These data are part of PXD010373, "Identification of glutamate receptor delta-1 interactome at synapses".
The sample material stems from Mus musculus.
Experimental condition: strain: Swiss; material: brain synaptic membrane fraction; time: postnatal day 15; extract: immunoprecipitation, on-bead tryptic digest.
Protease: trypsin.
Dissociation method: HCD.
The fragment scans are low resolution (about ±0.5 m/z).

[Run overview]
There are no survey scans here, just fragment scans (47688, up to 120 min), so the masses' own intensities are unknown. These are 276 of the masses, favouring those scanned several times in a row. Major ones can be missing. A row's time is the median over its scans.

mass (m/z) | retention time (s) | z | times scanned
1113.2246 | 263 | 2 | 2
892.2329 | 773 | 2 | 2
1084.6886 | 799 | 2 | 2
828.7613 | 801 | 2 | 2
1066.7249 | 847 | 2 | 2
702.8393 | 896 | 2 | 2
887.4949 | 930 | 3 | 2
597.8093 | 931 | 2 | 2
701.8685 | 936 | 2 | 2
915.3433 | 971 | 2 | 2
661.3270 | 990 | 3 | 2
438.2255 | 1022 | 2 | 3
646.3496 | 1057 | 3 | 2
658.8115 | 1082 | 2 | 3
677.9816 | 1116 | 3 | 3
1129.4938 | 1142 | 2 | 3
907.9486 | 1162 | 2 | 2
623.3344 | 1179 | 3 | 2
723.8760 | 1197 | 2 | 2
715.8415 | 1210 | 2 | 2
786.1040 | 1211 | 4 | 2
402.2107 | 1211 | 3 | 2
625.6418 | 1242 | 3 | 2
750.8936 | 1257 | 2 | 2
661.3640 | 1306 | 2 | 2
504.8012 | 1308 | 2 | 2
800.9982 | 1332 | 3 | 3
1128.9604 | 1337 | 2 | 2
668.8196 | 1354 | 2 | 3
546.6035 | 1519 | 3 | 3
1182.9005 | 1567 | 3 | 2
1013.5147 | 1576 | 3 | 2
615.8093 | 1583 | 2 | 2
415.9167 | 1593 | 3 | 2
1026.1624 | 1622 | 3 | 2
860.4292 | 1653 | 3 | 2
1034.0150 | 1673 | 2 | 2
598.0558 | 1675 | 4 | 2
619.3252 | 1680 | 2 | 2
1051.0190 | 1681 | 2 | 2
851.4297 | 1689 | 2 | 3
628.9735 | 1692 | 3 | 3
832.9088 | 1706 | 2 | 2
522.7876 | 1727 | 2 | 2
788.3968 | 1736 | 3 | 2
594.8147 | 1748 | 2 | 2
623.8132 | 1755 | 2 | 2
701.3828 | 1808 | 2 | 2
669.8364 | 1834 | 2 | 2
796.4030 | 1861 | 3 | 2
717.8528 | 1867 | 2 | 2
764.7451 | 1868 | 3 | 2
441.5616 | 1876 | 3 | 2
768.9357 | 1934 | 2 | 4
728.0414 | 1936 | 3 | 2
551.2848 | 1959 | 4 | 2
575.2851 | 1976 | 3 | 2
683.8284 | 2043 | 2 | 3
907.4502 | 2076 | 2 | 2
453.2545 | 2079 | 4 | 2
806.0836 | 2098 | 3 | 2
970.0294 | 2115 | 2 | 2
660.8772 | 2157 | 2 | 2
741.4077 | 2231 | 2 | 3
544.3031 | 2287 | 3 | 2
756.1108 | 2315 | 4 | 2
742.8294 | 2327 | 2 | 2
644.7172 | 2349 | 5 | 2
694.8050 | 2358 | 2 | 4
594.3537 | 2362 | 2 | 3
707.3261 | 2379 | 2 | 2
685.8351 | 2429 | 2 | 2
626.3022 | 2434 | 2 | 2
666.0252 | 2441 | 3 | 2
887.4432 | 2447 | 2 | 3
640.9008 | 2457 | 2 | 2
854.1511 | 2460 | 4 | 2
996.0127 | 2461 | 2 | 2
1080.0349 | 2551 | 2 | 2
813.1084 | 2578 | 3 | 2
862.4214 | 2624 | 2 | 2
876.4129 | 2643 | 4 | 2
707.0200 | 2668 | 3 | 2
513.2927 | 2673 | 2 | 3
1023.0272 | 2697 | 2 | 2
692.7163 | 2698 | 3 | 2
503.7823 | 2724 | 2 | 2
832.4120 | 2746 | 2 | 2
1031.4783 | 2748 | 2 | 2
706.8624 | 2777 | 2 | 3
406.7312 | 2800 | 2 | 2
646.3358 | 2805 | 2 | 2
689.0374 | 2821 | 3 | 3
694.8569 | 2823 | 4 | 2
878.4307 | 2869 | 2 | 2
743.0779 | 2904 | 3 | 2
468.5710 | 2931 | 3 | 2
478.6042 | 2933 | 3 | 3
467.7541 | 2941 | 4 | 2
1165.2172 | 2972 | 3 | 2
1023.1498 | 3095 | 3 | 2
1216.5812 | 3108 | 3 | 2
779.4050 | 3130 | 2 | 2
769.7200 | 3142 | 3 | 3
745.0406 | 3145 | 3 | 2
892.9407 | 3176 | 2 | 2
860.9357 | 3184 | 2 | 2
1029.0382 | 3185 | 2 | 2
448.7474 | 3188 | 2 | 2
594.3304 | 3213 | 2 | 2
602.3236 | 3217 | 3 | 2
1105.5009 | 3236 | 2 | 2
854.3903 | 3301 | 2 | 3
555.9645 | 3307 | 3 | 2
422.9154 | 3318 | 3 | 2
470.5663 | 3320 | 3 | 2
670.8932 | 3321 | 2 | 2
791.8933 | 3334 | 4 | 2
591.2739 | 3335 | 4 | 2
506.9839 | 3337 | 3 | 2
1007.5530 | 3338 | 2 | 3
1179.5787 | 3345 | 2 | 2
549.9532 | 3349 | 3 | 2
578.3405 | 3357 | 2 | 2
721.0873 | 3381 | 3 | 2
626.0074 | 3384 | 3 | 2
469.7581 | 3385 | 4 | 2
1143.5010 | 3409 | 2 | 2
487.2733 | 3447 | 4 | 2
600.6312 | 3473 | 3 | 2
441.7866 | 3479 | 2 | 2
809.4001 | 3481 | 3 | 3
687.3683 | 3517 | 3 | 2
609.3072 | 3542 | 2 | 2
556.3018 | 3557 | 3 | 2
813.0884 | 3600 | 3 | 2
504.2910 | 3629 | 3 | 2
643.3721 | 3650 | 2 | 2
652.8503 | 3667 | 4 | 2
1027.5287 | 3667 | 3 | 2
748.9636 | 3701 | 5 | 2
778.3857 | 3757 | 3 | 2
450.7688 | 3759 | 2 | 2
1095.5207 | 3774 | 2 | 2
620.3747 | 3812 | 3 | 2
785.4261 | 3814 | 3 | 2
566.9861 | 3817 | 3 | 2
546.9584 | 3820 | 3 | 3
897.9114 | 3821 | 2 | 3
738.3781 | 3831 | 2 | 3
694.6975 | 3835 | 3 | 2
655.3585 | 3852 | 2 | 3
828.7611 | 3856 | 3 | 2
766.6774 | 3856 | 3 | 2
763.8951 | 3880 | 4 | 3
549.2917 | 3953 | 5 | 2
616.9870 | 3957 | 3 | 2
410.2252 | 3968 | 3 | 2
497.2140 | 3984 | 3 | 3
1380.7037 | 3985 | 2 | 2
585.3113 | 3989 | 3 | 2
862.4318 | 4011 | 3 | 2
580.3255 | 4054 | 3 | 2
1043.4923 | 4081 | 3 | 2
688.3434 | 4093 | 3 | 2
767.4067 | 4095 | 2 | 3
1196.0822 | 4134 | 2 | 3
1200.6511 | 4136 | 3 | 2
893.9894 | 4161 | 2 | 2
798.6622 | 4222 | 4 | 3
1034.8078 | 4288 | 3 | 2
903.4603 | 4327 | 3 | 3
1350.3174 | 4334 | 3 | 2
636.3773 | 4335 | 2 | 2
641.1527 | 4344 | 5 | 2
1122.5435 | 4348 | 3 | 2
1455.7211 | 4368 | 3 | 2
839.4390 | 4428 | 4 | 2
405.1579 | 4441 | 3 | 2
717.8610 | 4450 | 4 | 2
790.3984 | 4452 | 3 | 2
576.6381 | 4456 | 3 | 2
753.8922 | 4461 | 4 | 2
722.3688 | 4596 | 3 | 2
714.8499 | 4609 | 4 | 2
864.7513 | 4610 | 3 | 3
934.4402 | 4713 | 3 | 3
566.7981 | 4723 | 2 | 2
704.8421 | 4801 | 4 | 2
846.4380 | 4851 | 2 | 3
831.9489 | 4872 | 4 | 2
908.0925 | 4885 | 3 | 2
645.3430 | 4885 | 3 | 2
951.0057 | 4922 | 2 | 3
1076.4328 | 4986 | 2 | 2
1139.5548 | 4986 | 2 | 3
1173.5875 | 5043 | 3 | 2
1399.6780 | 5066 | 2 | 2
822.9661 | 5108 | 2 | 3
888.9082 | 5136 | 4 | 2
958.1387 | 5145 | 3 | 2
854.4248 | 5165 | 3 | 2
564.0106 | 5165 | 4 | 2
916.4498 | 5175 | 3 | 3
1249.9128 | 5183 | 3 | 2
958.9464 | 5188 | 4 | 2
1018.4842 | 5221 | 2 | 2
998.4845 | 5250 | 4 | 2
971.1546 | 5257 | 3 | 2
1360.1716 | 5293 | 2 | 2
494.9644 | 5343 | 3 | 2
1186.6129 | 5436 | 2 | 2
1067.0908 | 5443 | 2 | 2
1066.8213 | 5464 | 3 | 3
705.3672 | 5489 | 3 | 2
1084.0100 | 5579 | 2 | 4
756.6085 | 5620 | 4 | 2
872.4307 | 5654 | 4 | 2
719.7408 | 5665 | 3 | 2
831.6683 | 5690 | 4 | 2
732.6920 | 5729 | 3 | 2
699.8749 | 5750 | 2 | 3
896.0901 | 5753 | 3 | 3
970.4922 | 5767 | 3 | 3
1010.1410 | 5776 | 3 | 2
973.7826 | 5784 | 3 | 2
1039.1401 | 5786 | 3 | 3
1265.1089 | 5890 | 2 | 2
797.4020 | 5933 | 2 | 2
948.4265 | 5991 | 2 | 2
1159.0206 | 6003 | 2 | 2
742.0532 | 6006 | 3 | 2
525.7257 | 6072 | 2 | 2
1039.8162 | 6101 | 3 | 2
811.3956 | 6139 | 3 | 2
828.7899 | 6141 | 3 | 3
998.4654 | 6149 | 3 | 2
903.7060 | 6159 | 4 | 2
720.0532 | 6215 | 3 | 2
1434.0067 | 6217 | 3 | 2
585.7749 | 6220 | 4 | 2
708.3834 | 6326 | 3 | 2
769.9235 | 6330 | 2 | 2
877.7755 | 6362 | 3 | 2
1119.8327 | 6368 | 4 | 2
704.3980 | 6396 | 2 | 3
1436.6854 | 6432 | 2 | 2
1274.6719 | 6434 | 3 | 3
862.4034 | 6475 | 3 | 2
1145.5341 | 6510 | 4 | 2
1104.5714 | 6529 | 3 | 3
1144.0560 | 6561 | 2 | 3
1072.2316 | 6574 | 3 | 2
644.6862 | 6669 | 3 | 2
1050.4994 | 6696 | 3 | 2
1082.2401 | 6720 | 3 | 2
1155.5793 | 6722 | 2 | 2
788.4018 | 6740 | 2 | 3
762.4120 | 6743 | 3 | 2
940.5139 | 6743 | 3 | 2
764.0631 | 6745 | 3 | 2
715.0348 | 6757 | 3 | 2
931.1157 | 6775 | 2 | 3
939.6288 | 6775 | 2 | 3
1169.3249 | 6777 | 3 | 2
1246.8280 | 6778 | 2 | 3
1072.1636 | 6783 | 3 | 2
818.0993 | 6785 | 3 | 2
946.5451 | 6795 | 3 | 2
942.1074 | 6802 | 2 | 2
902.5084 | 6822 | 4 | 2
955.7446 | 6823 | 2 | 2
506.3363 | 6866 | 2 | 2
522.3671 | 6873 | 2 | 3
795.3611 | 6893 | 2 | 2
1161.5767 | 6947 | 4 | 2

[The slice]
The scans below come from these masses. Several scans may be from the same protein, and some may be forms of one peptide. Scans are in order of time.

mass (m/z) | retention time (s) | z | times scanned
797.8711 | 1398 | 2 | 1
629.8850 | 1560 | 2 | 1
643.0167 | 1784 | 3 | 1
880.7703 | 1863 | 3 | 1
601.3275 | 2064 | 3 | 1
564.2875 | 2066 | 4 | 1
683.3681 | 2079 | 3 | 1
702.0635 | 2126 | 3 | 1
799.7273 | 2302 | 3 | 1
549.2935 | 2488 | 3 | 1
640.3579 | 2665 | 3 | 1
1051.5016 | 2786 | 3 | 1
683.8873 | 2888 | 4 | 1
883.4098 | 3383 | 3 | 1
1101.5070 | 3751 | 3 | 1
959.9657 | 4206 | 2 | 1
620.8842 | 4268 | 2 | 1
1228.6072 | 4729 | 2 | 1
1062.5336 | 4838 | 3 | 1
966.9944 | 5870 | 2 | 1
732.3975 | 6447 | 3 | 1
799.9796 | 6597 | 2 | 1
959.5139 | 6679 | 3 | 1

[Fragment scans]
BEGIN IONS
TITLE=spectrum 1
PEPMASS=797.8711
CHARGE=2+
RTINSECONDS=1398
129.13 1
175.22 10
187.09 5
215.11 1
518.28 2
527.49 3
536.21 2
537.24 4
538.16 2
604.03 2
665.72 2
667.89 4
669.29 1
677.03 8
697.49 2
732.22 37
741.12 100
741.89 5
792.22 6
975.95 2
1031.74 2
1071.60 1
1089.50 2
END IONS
Best match: MTHYQAMLLDTDR
Assignment confidence: 45%
Next best: MTHYQAMLIDTDR 45%
From: Gag-Pol polyprotein (gag-pro-pol, G4V4Z1)
Marked peaks, taking the likeliest candidate:
175.22: y1
1089.50: b9
536.21: b9-18^2
732.22: y6 or b6

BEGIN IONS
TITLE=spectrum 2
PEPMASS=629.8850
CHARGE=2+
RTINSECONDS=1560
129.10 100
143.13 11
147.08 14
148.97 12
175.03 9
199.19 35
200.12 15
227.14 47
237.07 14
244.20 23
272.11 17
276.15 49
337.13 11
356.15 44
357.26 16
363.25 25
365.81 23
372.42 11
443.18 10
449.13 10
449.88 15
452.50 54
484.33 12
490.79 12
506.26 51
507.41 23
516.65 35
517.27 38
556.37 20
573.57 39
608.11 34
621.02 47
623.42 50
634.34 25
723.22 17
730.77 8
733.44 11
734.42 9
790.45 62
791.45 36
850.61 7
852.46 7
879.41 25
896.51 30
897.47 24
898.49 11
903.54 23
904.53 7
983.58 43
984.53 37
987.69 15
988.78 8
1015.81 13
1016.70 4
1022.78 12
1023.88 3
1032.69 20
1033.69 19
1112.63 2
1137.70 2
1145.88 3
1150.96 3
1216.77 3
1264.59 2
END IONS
Best match: LLELGVKPHPR
Assignment confidence: 99%
From: Protein FAM171A2 (Fam171a2, A2A699)
Marked peaks:
175.03: y1
272.11: y2
506.26: y4
634.34: y5
733.44: y6
790.45: y7
903.54: y8
452.50: y8^2
1032.69: y9
517.27: y9^2
573.57: y10^2
227.14: b2
356.15: b3
850.61: b8
987.69: b9
199.19: a2
621.02: precursor-18^2
357.26: b3 isotope
507.41: y4 isotope
791.45: y7 isotope
904.53: y8 isotope
988.78: b9 isotope

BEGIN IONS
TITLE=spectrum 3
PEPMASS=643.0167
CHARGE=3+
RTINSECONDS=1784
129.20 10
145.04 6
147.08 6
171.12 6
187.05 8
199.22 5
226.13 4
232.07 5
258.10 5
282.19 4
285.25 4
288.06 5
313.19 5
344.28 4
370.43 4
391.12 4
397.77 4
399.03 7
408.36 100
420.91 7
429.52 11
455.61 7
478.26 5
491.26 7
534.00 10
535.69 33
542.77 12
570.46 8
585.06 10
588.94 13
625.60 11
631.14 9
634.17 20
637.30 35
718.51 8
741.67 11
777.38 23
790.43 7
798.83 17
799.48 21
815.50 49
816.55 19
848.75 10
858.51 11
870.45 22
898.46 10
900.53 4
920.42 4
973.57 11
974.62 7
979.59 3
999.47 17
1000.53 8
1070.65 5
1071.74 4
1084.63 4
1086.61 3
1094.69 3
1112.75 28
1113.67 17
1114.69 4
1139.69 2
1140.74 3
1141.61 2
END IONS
Best match: SGSVDSRVPGGLPTSNLRK
Assignment confidence: 99%
From: Neuron navigator 1 (Nav1, Q8CH77)
Marked peaks:
147.08: y1
718.51: y6
815.50: y7
408.36: y7^2
1139.69: y11
570.46: y11^2
741.67: y14^2
798.83: y15^2
848.75: y16^2
145.04: b2
232.07: b3
999.47: b11
1112.75: b12
129.20: y1-18
285.25: y2-18
313.19: b4-18
637.30: precursor-18^3
816.55: y7 isotope
1000.53: b11 isotope
1113.67: b12 isotope

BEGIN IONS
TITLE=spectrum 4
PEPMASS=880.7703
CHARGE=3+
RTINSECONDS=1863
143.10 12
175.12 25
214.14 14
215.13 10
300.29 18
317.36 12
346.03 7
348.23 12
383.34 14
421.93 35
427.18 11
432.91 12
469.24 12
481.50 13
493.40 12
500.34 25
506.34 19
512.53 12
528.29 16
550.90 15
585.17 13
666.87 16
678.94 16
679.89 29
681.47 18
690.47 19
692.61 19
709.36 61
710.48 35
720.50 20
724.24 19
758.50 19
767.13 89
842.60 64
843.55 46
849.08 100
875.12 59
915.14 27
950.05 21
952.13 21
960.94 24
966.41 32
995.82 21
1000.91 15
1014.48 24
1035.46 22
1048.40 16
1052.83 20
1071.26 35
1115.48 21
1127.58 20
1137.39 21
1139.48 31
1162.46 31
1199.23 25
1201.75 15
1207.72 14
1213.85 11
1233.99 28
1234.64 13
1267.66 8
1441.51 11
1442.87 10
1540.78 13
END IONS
Best match: SRSQTPLSTAAVSSQDTASHGAPLDR
Assignment confidence: 90%
From: Regulating synaptic membrane exocytosis protein 1 (Rims1, Q99NE5)
Marked peaks:
175.12: y1
500.34: y4
383.34: y7^2
1139.48: y11
1267.66: y12
1441.51: y14
481.50: y14^3
1540.78: y15
1199.23: y24^2
550.90: b11^2
1035.46: b21^2
1071.26: b22^2
1233.99: b25^2
875.12: precursor-18^3

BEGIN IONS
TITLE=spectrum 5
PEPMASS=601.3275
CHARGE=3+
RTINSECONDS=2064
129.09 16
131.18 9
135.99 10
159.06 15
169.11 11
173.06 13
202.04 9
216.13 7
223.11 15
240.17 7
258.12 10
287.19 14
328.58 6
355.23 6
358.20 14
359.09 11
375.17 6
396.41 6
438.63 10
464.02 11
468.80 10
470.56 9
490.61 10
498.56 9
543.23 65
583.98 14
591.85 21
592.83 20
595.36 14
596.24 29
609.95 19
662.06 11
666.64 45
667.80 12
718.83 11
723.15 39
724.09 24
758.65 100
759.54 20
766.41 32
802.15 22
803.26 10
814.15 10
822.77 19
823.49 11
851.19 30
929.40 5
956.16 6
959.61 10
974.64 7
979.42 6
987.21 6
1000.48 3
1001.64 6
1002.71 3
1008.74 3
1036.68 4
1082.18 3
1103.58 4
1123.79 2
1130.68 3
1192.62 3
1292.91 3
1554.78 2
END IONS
Best match: TGQALLTHLYQSSARR
Assignment confidence: 99%
From: ELAV-like protein 3 (Elavl3, Q60900)
Marked peaks:
490.61: y8^2
609.95: y10^2
666.64: y11^2
723.15: y12^2
758.65: y13^2
822.77: y14^2
851.19: y15^2
159.06: b2
287.19: b3
358.20: b4
131.18: a2
595.36: precursor-18^3
135.99: Imm-Y

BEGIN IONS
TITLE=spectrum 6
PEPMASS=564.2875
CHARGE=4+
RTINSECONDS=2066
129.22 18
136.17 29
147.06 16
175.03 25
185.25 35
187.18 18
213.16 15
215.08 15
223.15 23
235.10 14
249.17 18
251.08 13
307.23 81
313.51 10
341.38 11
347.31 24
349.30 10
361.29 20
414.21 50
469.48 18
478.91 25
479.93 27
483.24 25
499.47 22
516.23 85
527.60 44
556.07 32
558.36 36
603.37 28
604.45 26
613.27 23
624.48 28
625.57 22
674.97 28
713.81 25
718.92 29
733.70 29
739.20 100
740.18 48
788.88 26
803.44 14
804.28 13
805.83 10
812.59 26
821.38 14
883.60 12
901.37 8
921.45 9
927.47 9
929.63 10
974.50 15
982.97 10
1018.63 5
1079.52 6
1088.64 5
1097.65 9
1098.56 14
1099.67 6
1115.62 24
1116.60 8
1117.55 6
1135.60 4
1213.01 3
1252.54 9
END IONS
Best match: LYHLPPPSVGPHSTASPPEDR
Assignment confidence: 99%
From: Neuron navigator 1 (Nav1, Q8CH77)
Marked peaks:
175.03: y1
516.23: y4
613.27: y5
307.23: y5^2
718.92: y14^2
921.45: y18^2
414.21: b3
624.48: b5
361.29: b6^2
821.38: b16^2
982.97: b19^2
1079.52: y10-17
812.59: b16-18^2
249.17: a2
136.17: Imm-Y

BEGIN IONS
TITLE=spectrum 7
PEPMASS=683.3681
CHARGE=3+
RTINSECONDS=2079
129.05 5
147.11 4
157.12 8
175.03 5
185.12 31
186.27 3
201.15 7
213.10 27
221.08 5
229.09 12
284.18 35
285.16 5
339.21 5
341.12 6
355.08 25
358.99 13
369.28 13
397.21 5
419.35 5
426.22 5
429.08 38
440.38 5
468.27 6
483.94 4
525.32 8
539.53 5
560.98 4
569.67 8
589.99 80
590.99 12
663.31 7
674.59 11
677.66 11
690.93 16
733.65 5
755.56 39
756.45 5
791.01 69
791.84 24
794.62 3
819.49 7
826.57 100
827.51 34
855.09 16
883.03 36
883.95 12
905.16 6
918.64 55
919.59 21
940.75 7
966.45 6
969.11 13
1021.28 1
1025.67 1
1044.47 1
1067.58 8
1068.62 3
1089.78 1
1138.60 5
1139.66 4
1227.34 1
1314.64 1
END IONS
Best match: VLALAAESDPNVRTEGHLR
Assignment confidence: 99%
From: Neurexin-2 (Nrxn2, E9Q7X7)
Marked peaks:
175.03: y1
589.99: y10^2
690.93: y12^2
791.01: y14^2
826.57: y15^2
883.03: y16^2
918.64: y17^2
213.10: b2
284.18: b3
397.21: b4
468.27: b5
539.53: b6
157.12: y1-18
185.12: a2
369.28: a4
440.38: a5
755.56: y13^2 or b8
677.66: precursor-18^3

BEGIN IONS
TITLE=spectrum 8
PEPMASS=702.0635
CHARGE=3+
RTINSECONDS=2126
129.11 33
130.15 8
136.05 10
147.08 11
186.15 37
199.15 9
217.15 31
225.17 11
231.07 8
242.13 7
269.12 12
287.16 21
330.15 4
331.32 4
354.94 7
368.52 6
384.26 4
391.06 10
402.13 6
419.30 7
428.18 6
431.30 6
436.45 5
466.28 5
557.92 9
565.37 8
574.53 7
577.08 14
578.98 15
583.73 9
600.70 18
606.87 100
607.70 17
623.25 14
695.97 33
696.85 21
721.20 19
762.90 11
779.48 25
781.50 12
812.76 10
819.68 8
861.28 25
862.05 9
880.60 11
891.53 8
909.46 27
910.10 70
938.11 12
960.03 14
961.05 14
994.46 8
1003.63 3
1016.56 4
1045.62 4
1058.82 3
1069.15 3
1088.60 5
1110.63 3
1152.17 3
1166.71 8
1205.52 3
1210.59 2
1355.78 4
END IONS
Best match: GKTPPVAVTSPITHTAQSALK
Assignment confidence: 99%
From: Neuron navigator 1 (Nav1, Q8CH77)
Marked peaks:
147.08: y1
428.18: y8^2
1166.71: y11
583.73: y11^2
762.90: y15^2
812.76: y16^2
861.28: y17^2
909.46: y18^2
606.87: y18^3
960.03: y19^2
186.15: b2
287.16: b3
384.26: b4
129.11: y1-18
242.13: y2-18
269.12: b3-18
695.97: precursor-18^3

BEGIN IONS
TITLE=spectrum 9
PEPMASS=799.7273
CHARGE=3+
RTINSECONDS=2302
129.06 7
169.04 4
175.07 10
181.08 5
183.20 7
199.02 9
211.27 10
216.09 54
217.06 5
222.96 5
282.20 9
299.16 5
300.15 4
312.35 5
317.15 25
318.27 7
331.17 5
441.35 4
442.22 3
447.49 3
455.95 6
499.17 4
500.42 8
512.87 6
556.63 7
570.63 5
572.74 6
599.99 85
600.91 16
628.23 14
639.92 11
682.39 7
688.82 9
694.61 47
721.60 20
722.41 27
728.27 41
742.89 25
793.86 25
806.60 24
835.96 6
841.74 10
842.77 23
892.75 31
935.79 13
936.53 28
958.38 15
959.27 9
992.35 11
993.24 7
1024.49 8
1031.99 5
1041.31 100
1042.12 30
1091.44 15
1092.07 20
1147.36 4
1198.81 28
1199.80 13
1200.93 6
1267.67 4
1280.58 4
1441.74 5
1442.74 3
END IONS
Against scan 4, this peptide measures about 243.13 Da lighter. Recurring here: scan 4's y1, y4, y12 and y14.
Best match: SQTPLSTAAVSSQDTASHGAPLDR
Assignment confidence: 99%
From: Regulating synaptic membrane exocytosis protein 1 (Rims1, Q99NE5)
Marked peaks:
175.07: y1
500.42: y4
628.23: y6
1024.49: y10
512.87: y10^2
1267.67: y12
1441.74: y14
721.60: y14^2
806.60: y16^2
841.74: y17^2
892.75: y18^2
935.79: y19^2
992.35: y20^2
1041.31: y21^2
694.61: y21^3
1091.44: y22^2
728.27: y22^3
216.09: b2
317.15: b3
1031.99: y21-18^2
199.02: b2-17
299.16: b3-18
793.86: precursor-18^3
1442.74: y14 isotope

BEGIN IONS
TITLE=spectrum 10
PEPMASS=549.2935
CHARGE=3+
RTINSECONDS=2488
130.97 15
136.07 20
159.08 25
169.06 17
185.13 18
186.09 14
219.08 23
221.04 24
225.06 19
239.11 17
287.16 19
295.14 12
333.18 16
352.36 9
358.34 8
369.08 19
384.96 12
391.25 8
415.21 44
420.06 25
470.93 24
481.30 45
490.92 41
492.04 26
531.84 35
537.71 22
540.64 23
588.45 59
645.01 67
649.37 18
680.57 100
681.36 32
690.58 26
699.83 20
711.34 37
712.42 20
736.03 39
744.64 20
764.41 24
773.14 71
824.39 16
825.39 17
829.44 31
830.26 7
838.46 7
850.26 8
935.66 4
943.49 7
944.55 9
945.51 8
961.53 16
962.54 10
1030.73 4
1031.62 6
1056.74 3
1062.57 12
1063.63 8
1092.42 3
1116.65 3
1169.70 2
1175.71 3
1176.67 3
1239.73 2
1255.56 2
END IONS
Relative to scan 5, this peptide measures about 156.10 Da lighter. Recurring here: that scan's b2, b3 and b4. Moved by the same mass, divided by the ion's charge: scan 5's y10^2 to 531.84 (y9^2 here), y11^2 to 588.45 (y10^2 here), y12^2 to 645.01 (y11^2 here), y13^2 to 680.57 (y12^2 here), y14^2 to 744.64 (y13^2 here).
Best match: TGQALLTHLYQSSAR
Assignment confidence: 99%
From: ELAV-like protein 3 (Elavl3, Q60900)
Marked peaks:
333.18: y3
420.06: y4
711.34: y6
824.39: y7
961.53: y8
481.30: y8^2
1062.57: y9
531.84: y9^2
1175.71: y10
588.45: y10^2
645.01: y11^2
680.57: y12^2
744.64: y13^2
773.14: y14^2
159.08: b2
287.16: b3
358.34: b4
935.66: b9
943.49: y8-18
540.64: b10-18^2
130.97: a2
136.07: Imm-Y
712.42: y6 isotope
962.54: y8 isotope
1063.63: y9 isotope

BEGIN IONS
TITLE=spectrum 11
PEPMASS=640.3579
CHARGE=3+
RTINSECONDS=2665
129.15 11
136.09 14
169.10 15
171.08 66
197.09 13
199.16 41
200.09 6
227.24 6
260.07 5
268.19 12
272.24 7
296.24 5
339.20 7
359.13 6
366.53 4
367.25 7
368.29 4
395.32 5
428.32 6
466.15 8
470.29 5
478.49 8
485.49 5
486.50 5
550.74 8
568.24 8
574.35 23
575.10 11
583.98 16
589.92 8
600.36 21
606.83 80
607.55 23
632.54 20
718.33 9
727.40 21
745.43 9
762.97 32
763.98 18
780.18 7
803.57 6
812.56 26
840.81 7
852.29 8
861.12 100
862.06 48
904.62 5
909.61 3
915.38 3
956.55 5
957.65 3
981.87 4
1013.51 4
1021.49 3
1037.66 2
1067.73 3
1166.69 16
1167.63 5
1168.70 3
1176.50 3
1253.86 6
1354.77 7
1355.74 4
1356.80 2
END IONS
Relative to scan 8, this peptide measures about 185.12 Da lighter. Shared peaks include scan 8's y8^2, y11, y11^2, y15^2, y16^2, y17^2, y18^2 and y18^3. Shifted by that mass: that scan's b4 to 199.16 (b2 here).
Best match: TPPVAVTSPITHTAQSALK
Assignment confidence: 99%
From: Neuron navigator 1 (Nav1, Q8CH77)
Marked peaks:
260.07: y2
718.33: y7
428.32: y8^2
956.55: y9
1166.69: y11
583.98: y11^2
1253.86: y12
1354.77: y13
727.40: y14^2
485.49: y14^3
762.97: y15^2
812.56: y16^2
861.12: y17^2
574.35: y17^3
909.61: y18^2
606.83: y18^3
199.16: b2
296.24: b3
395.32: b4
466.15: b5
129.15: y1-18
600.36: y6-17
575.10: y11-18^2
803.57: y16-18^2
171.08: a2
268.19: a3
367.25: a4
957.65: y9 isotope
1167.63: y11 isotope

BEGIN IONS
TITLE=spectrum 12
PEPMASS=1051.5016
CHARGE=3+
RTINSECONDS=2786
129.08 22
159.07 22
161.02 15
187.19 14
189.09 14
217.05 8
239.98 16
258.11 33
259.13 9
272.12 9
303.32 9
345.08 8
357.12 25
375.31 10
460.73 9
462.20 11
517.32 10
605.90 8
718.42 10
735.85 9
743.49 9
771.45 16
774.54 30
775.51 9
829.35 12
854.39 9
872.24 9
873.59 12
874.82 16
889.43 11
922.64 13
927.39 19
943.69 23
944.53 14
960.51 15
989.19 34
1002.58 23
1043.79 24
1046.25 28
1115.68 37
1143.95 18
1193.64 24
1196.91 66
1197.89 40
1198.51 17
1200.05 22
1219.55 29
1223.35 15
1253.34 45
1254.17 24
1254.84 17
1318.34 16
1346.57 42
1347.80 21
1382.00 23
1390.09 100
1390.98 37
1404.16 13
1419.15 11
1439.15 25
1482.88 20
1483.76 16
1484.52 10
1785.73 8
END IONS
Best match: STSVSGEIYTLEHNDGSQSDTAVGTVGAGGKK
Assignment confidence: 90%
From: Regulating synaptic membrane exocytosis protein 1 (Rims1, Q99NE5)
Marked peaks:
517.32: y6
774.54: y9
873.59: y10
874.82: y19^2
943.69: y20^2
1196.91: y24^2
1253.34: y25^2
1346.57: y27^2
1390.09: y28^2
1439.15: y29^2
1482.88: y30^2
989.19: y30^3
189.09: b2
375.31: b4
462.20: b5
889.43: b17^2
129.08: y1-18
357.12: b4-18
743.49: b8-18
161.02: a2
258.11: b3-18 or y2-17
775.51: y9 isotope

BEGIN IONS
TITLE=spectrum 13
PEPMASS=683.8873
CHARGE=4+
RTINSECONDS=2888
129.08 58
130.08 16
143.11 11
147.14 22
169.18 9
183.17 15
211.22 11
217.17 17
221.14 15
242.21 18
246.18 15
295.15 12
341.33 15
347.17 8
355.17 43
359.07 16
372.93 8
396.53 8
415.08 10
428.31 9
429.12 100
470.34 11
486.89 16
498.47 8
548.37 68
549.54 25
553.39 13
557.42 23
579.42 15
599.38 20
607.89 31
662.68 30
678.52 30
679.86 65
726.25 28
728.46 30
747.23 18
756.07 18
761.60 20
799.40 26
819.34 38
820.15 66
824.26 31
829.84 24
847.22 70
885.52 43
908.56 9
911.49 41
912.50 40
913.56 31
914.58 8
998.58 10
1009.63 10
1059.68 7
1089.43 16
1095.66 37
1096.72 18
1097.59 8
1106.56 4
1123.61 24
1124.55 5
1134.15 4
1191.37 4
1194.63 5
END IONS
Best match: RIEAEEAIKGLNGQKPLGAAEPITVK
Assignment confidence: 99%
From: ELAV-like protein 3 (Elavl3, Q60900)
Marked peaks:
147.14: y1
246.18: y2
347.17: y3
557.42: y5
885.52: y9
998.58: y10
1095.66: y11
548.37: y11^2
847.22: y17^2
911.49: y18^2
607.89: y18^3
470.34: b4
599.38: b5
728.46: b6
799.40: b7
819.34: b15^2
726.25: b21^3
829.84: b24^3
242.21: a2
129.08: y1-18 or a1
1096.72: y11 isotope

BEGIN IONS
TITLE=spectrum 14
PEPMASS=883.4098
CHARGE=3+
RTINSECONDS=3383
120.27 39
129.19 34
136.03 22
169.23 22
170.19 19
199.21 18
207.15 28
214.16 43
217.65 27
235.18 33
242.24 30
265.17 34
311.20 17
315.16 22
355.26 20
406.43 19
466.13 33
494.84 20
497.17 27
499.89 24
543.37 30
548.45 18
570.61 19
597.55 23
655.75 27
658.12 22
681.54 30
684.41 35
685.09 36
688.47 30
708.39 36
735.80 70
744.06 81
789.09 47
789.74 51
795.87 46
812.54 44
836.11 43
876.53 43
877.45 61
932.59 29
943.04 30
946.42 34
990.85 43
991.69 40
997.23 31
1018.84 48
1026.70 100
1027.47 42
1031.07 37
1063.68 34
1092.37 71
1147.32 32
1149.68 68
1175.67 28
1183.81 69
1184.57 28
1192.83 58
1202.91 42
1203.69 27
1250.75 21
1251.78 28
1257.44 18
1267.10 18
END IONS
Best match: KEKEPAEGNESSEAPSPVNAMNSFV
Assignment confidence: 90%
From: Neuronal cell adhesion molecule (Nrcam, Q810U4)
Marked peaks:
265.17: y2
466.13: y4
812.54: b7
708.39: b13^2
744.06: b14^2
836.11: b16^2
990.85: b19^2
1026.70: b20^2
1092.37: b21^2
1192.83: b23^2
1251.78: y24-18^2
497.17: b4-18
877.45: precursor-18^3
120.27: Imm-F

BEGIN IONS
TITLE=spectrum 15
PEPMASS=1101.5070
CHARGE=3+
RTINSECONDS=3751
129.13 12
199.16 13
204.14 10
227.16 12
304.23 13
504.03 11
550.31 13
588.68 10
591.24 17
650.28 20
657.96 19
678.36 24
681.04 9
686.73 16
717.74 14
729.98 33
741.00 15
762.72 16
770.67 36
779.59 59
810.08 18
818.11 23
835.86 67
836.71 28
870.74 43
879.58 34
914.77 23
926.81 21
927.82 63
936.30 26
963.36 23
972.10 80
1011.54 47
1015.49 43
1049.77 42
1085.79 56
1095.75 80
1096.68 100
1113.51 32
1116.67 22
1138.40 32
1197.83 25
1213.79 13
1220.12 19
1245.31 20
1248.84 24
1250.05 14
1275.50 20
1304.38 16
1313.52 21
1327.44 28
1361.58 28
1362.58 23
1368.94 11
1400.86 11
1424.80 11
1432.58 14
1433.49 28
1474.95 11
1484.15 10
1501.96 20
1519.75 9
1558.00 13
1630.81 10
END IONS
Best match: SGSFRDPTDDVHGSVLSLASSASSTYSSAEER
Assignment confidence: 99%
From: Neuron navigator 1 (Nav1, Q8CH77)
Marked peaks:
304.23: y2
504.03: y4
591.24: y5
678.36: y6
1116.67: y10
1361.58: y13
1432.58: y14
1113.51: y22^2
1327.44: y26^2
650.28: b6
963.36: b9
657.96: b12^2
686.73: b13^2
779.59: b15^2
835.86: b16^2
879.58: b17^2
936.30: b18^2
1313.52: b26^2
1049.77: b21-18^2
1304.38: b26-18^2
204.14: a3
729.98: b14^2 or b22^3
1095.75: precursor-18^3
1362.58: y13 isotope

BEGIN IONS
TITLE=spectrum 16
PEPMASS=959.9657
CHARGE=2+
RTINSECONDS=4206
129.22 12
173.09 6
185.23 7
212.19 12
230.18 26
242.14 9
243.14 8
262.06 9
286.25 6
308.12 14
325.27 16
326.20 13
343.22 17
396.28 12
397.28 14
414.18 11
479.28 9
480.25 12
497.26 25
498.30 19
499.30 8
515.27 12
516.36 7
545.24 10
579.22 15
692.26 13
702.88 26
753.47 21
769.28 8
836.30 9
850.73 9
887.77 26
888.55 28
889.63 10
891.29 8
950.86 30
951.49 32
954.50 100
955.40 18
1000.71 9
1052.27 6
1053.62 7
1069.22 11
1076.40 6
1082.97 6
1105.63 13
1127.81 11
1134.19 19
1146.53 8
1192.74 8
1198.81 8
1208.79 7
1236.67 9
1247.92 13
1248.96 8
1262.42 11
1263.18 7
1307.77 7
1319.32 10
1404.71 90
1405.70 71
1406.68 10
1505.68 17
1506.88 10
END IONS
Best match: QTLATPAMGDIQIGMEDK
Assignment confidence: 99%
From: Regulating synaptic membrane exocytosis protein 1 (Rims1, Q99NE5)
Marked peaks:
262.06: y2
579.22: y5
692.26: y6
1105.63: y10
1236.67: y11
1307.77: y12
1404.71: y13
702.88: y13^2
1505.68: y14
753.47: y14^2
230.18: b2
343.22: b3
414.18: b4
515.27: b5
212.19: b2-18
325.27: b3-18
396.28: b4-18
397.28: b4-17
497.26: b5-18
950.86: precursor-18^2
1405.70: y13 isotope
1506.88: y14 isotope

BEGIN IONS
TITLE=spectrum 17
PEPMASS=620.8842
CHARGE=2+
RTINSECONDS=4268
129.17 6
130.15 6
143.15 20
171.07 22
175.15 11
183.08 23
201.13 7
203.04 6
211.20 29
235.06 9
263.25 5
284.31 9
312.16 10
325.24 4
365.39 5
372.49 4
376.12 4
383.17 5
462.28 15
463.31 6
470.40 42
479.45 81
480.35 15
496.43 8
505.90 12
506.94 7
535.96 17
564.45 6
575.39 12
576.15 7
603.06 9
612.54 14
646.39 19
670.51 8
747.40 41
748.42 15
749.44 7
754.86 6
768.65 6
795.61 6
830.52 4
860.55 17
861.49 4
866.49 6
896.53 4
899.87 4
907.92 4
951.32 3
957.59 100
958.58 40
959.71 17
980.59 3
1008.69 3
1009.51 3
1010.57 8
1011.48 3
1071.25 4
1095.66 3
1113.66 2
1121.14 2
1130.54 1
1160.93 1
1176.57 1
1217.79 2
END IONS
Best match: GIIPLTAISTVR
Assignment confidence: 99%
From: Arf-GAP with Rho-GAP domain, ANK repeat and PH domain-containing protein 2 (Arap2, Q8BZ05)
Marked peaks:
175.15: y1
462.28: y4
575.39: y5
646.39: y6
747.40: y7
860.55: y8
957.59: y9
479.45: y9^2
535.96: y10^2
171.07: b2
284.31: b3
866.49: b9
470.40: y9-18^2
143.15: a2
463.31: y4 isotope
748.42: y7 isotope
861.49: y8 isotope
958.58: y9 isotope

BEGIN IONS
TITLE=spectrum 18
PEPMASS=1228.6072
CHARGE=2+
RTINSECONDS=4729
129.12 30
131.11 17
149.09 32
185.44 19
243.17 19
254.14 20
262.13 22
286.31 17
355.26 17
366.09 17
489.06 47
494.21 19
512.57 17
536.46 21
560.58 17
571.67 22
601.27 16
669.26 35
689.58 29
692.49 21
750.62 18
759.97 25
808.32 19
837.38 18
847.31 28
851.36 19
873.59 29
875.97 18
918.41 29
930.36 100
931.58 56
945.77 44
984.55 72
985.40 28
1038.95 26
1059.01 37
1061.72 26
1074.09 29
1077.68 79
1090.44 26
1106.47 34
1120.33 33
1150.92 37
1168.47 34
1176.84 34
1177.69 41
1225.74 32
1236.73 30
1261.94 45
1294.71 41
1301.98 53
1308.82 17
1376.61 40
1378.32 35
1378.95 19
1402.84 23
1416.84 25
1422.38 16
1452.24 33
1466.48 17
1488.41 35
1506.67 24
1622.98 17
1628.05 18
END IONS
Best match: SSGLGSPTGSFNSTVFGPSSLNSLR
Assignment confidence: 90%
From: Forkhead box protein O3 (Foxo3, Q9WVH4)
Marked peaks:
873.59: y8
930.36: y9
1077.68: y10
984.55: y19^2
669.26: b8-18
489.06: y4 or b6

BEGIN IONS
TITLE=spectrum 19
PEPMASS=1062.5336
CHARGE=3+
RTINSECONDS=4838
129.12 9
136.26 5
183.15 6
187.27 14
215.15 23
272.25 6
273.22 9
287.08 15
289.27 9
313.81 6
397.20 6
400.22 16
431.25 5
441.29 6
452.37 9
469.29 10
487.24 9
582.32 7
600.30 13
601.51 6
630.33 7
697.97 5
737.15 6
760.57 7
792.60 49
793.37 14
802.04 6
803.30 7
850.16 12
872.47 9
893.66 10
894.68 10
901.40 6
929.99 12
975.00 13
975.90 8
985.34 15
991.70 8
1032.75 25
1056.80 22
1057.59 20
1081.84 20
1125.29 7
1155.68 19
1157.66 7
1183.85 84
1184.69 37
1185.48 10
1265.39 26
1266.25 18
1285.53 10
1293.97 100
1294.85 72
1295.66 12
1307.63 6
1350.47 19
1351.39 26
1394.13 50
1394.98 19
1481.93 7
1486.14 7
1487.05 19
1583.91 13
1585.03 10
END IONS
Best match: ITGQSLGYGFVNYSDPNDADKAINTLNGLK
Assignment confidence: 99%
From: ELAV-like protein 3 (Elavl3, Q60900)
Marked peaks:
431.25: y4
872.47: y8
1583.91: y15
792.60: y15^2
850.16: y16^2
893.66: y17^2
975.00: y18^2
1081.84: y20^2
1183.85: y22^2
1265.39: y23^2
1293.97: y24^2
1350.47: y25^2
1394.13: y26^2
1486.14: y28^2
215.15: b2
272.25: b3
400.22: b4
487.24: b5
600.30: b6
802.04: b15^2
1157.66: b22^2
129.12: y1-18
469.29: b5-18
582.32: b6-18
991.70: b19-18^2
1056.80: precursor-18^3
136.26: Imm-Y
1585.03: y15 isotope

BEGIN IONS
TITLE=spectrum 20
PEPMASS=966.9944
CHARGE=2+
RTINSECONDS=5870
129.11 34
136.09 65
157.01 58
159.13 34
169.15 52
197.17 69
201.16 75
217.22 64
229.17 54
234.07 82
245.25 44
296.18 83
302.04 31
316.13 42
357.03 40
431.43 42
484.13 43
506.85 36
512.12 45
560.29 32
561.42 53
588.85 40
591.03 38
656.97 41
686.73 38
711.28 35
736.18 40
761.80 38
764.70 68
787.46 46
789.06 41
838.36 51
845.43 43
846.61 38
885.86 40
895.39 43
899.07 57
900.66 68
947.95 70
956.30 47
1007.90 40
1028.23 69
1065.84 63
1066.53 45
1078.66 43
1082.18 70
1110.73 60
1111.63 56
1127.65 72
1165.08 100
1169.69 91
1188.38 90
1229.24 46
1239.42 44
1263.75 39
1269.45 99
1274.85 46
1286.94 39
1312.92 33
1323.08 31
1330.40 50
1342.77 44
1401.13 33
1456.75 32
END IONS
Best match: MLDEAVFQVFKDYISK
Assignment confidence: 90%
From: Neuron navigator 1 (Nav1, Q8CH77)
Marked peaks:
234.07: y2
900.66: y7
1127.65: y9
1274.85: y10
787.46: y13^2
245.25: b2
560.29: b5
129.11: y1-18
217.22: a2
136.09: Imm-Y

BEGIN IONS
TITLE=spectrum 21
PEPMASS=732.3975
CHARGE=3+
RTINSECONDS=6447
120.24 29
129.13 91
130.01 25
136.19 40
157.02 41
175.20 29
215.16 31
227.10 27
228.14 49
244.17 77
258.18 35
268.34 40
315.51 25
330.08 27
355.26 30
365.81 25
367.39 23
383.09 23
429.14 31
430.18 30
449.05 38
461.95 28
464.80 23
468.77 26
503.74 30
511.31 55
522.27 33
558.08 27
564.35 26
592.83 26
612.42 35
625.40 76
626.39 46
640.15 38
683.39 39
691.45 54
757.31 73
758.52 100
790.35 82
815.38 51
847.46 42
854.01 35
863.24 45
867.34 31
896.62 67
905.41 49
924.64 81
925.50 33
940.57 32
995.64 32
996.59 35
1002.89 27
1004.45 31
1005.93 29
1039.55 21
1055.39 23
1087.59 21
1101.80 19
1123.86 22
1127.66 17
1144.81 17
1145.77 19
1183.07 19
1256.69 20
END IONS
Best match: unassigned

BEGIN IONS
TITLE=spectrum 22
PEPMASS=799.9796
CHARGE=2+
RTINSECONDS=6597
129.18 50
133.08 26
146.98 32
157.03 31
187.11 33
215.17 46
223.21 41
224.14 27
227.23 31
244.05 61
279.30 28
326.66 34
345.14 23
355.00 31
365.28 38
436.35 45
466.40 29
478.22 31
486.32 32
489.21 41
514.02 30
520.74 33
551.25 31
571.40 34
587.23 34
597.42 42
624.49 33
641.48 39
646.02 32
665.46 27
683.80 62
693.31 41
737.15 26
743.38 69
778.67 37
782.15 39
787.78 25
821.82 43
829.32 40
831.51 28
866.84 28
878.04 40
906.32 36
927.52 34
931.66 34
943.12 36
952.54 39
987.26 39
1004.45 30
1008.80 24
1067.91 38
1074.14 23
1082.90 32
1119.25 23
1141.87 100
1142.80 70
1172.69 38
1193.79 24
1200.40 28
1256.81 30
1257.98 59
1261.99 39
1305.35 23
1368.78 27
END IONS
Best match: LTQDPIQVLLIFAK
Assignment confidence: 99%
From: Phosphodiesterase (Pde8b, E9Q8J6)
Marked peaks:
146.98: y1
365.28: y3
478.22: y4
931.66: y8
466.40: y8^2
1141.87: y10
571.40: y10^2
1256.81: y11
693.31: y12^2
215.17: b2
1008.80: b9
129.18: y1-18
187.11: a2
1142.80: y10 isotope

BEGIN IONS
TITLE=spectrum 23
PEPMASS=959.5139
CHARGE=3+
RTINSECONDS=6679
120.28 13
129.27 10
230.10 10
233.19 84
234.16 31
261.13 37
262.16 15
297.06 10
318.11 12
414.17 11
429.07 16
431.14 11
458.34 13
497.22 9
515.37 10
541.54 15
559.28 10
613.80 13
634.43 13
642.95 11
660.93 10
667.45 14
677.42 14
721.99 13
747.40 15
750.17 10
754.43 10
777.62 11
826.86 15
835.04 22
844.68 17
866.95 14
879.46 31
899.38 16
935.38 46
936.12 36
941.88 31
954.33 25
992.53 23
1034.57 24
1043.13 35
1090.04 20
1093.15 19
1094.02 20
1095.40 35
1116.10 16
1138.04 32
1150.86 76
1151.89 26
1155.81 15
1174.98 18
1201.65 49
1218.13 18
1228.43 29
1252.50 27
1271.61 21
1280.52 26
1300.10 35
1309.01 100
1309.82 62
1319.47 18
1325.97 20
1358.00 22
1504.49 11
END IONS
Best match: FLGGTTDTTILEADAVLLGLQEIRDSK
Assignment confidence: 90%
From: Small ribosomal subunit protein bS1m (Mrps28, Q9CY16)
Marked peaks:
747.40: y6
1271.61: y11
879.46: y16^2
935.38: y17^2
1093.15: y20^2
1150.86: y21^2
835.04: y23^3
1280.52: y24^2
1309.01: y25^2
261.13: b2
318.11: b3
660.93: b13^2
458.34: b5-18
559.28: b6-18
233.19: a2
992.53: y18^2 or b20-18^2

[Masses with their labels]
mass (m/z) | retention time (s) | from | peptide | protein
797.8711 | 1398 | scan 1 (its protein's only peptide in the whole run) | MTHYQAMLLDTDR (I or L uncertain) | gag-pro-pol (rests on one peptide)
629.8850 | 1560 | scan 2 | LLELGVKPHPR | Fam171a2
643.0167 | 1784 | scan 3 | SGSVDSRVPGGLPTSNLRK | Nav1
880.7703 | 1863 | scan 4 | SRSQTPLSTAAVSSQDTASHGAPLDR | Rims1
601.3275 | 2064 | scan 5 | TGQALLTHLYQSSARR | Elavl3
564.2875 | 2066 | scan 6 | LYHLPPPSVGPHSTASPPEDR | Nav1
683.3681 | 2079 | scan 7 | VLALAAESDPNVRTEGHLR | Nrxn2
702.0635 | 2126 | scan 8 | GKTPPVAVTSPITHTAQSALK | Nav1
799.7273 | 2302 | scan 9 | SQTPLSTAAVSSQDTASHGAPLDR | Rims1
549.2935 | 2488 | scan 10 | TGQALLTHLYQSSAR | Elavl3
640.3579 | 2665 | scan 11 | TPPVAVTSPITHTAQSALK | Nav1
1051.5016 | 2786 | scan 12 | STSVSGEIYTLEHNDGSQSDTAVGTVGAGGKK | Rims1
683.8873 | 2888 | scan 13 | RIEAEEAIKGLNGQKPLGAAEPITVK | Elavl3
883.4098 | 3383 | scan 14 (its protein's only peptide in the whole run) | KEKEPAEGNESSEAPSPVNAMNSFV | Nrcam (rests on one peptide)
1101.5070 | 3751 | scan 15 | SGSFRDPTDDVHGSVLSLASSASSTYSSAEER | Nav1
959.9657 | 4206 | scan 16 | QTLATPAMGDIQIGMEDK | Rims1
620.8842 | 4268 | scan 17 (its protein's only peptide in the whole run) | GIIPLTAISTVR | Arap2 (rests on one peptide)
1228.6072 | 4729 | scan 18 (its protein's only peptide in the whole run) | SSGLGSPTGSFNSTVFGPSSLNSLR | Foxo3 (rests on one peptide)
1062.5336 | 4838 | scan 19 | ITGQSLGYGFVNYSDPNDADKAINTLNGLK | Elavl3
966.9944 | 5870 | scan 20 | MLDEAVFQVFKDYISK | Nav1
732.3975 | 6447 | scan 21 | unassigned | -
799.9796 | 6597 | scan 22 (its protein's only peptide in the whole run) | LTQDPIQVLLIFAK | Pde8b (rests on one peptide)
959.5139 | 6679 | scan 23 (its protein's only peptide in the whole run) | FLGGTTDTTILEADAVLLGLQEIRDSK | Mrps28 (rests on one peptide)

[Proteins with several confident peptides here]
- Scans 3, 6, 8, 11, 15 and 20: 6 peptides of Neuron navigator 1 (Nav1, Q8CH77). These scans cover residues 72-90, 535-555, 1044-1075, 1455-1470 and 1809-1829 of its 1875 residues.
- Scans 4, 9, 12 and 16: 4 peptides of Regulating synaptic membrane exocytosis protein 1 (Rims1, Q99NE5). These scans cover residues 239-264, 1169-1200 and 1303-1320 of its 1463 residues.
- Scans 5, 10, 13 and 19: 4 peptides of ELAV-like protein 3 (Elavl3, Q60900). These scans cover residues 75-104, 176-201 and 210-225 of its 367 residues.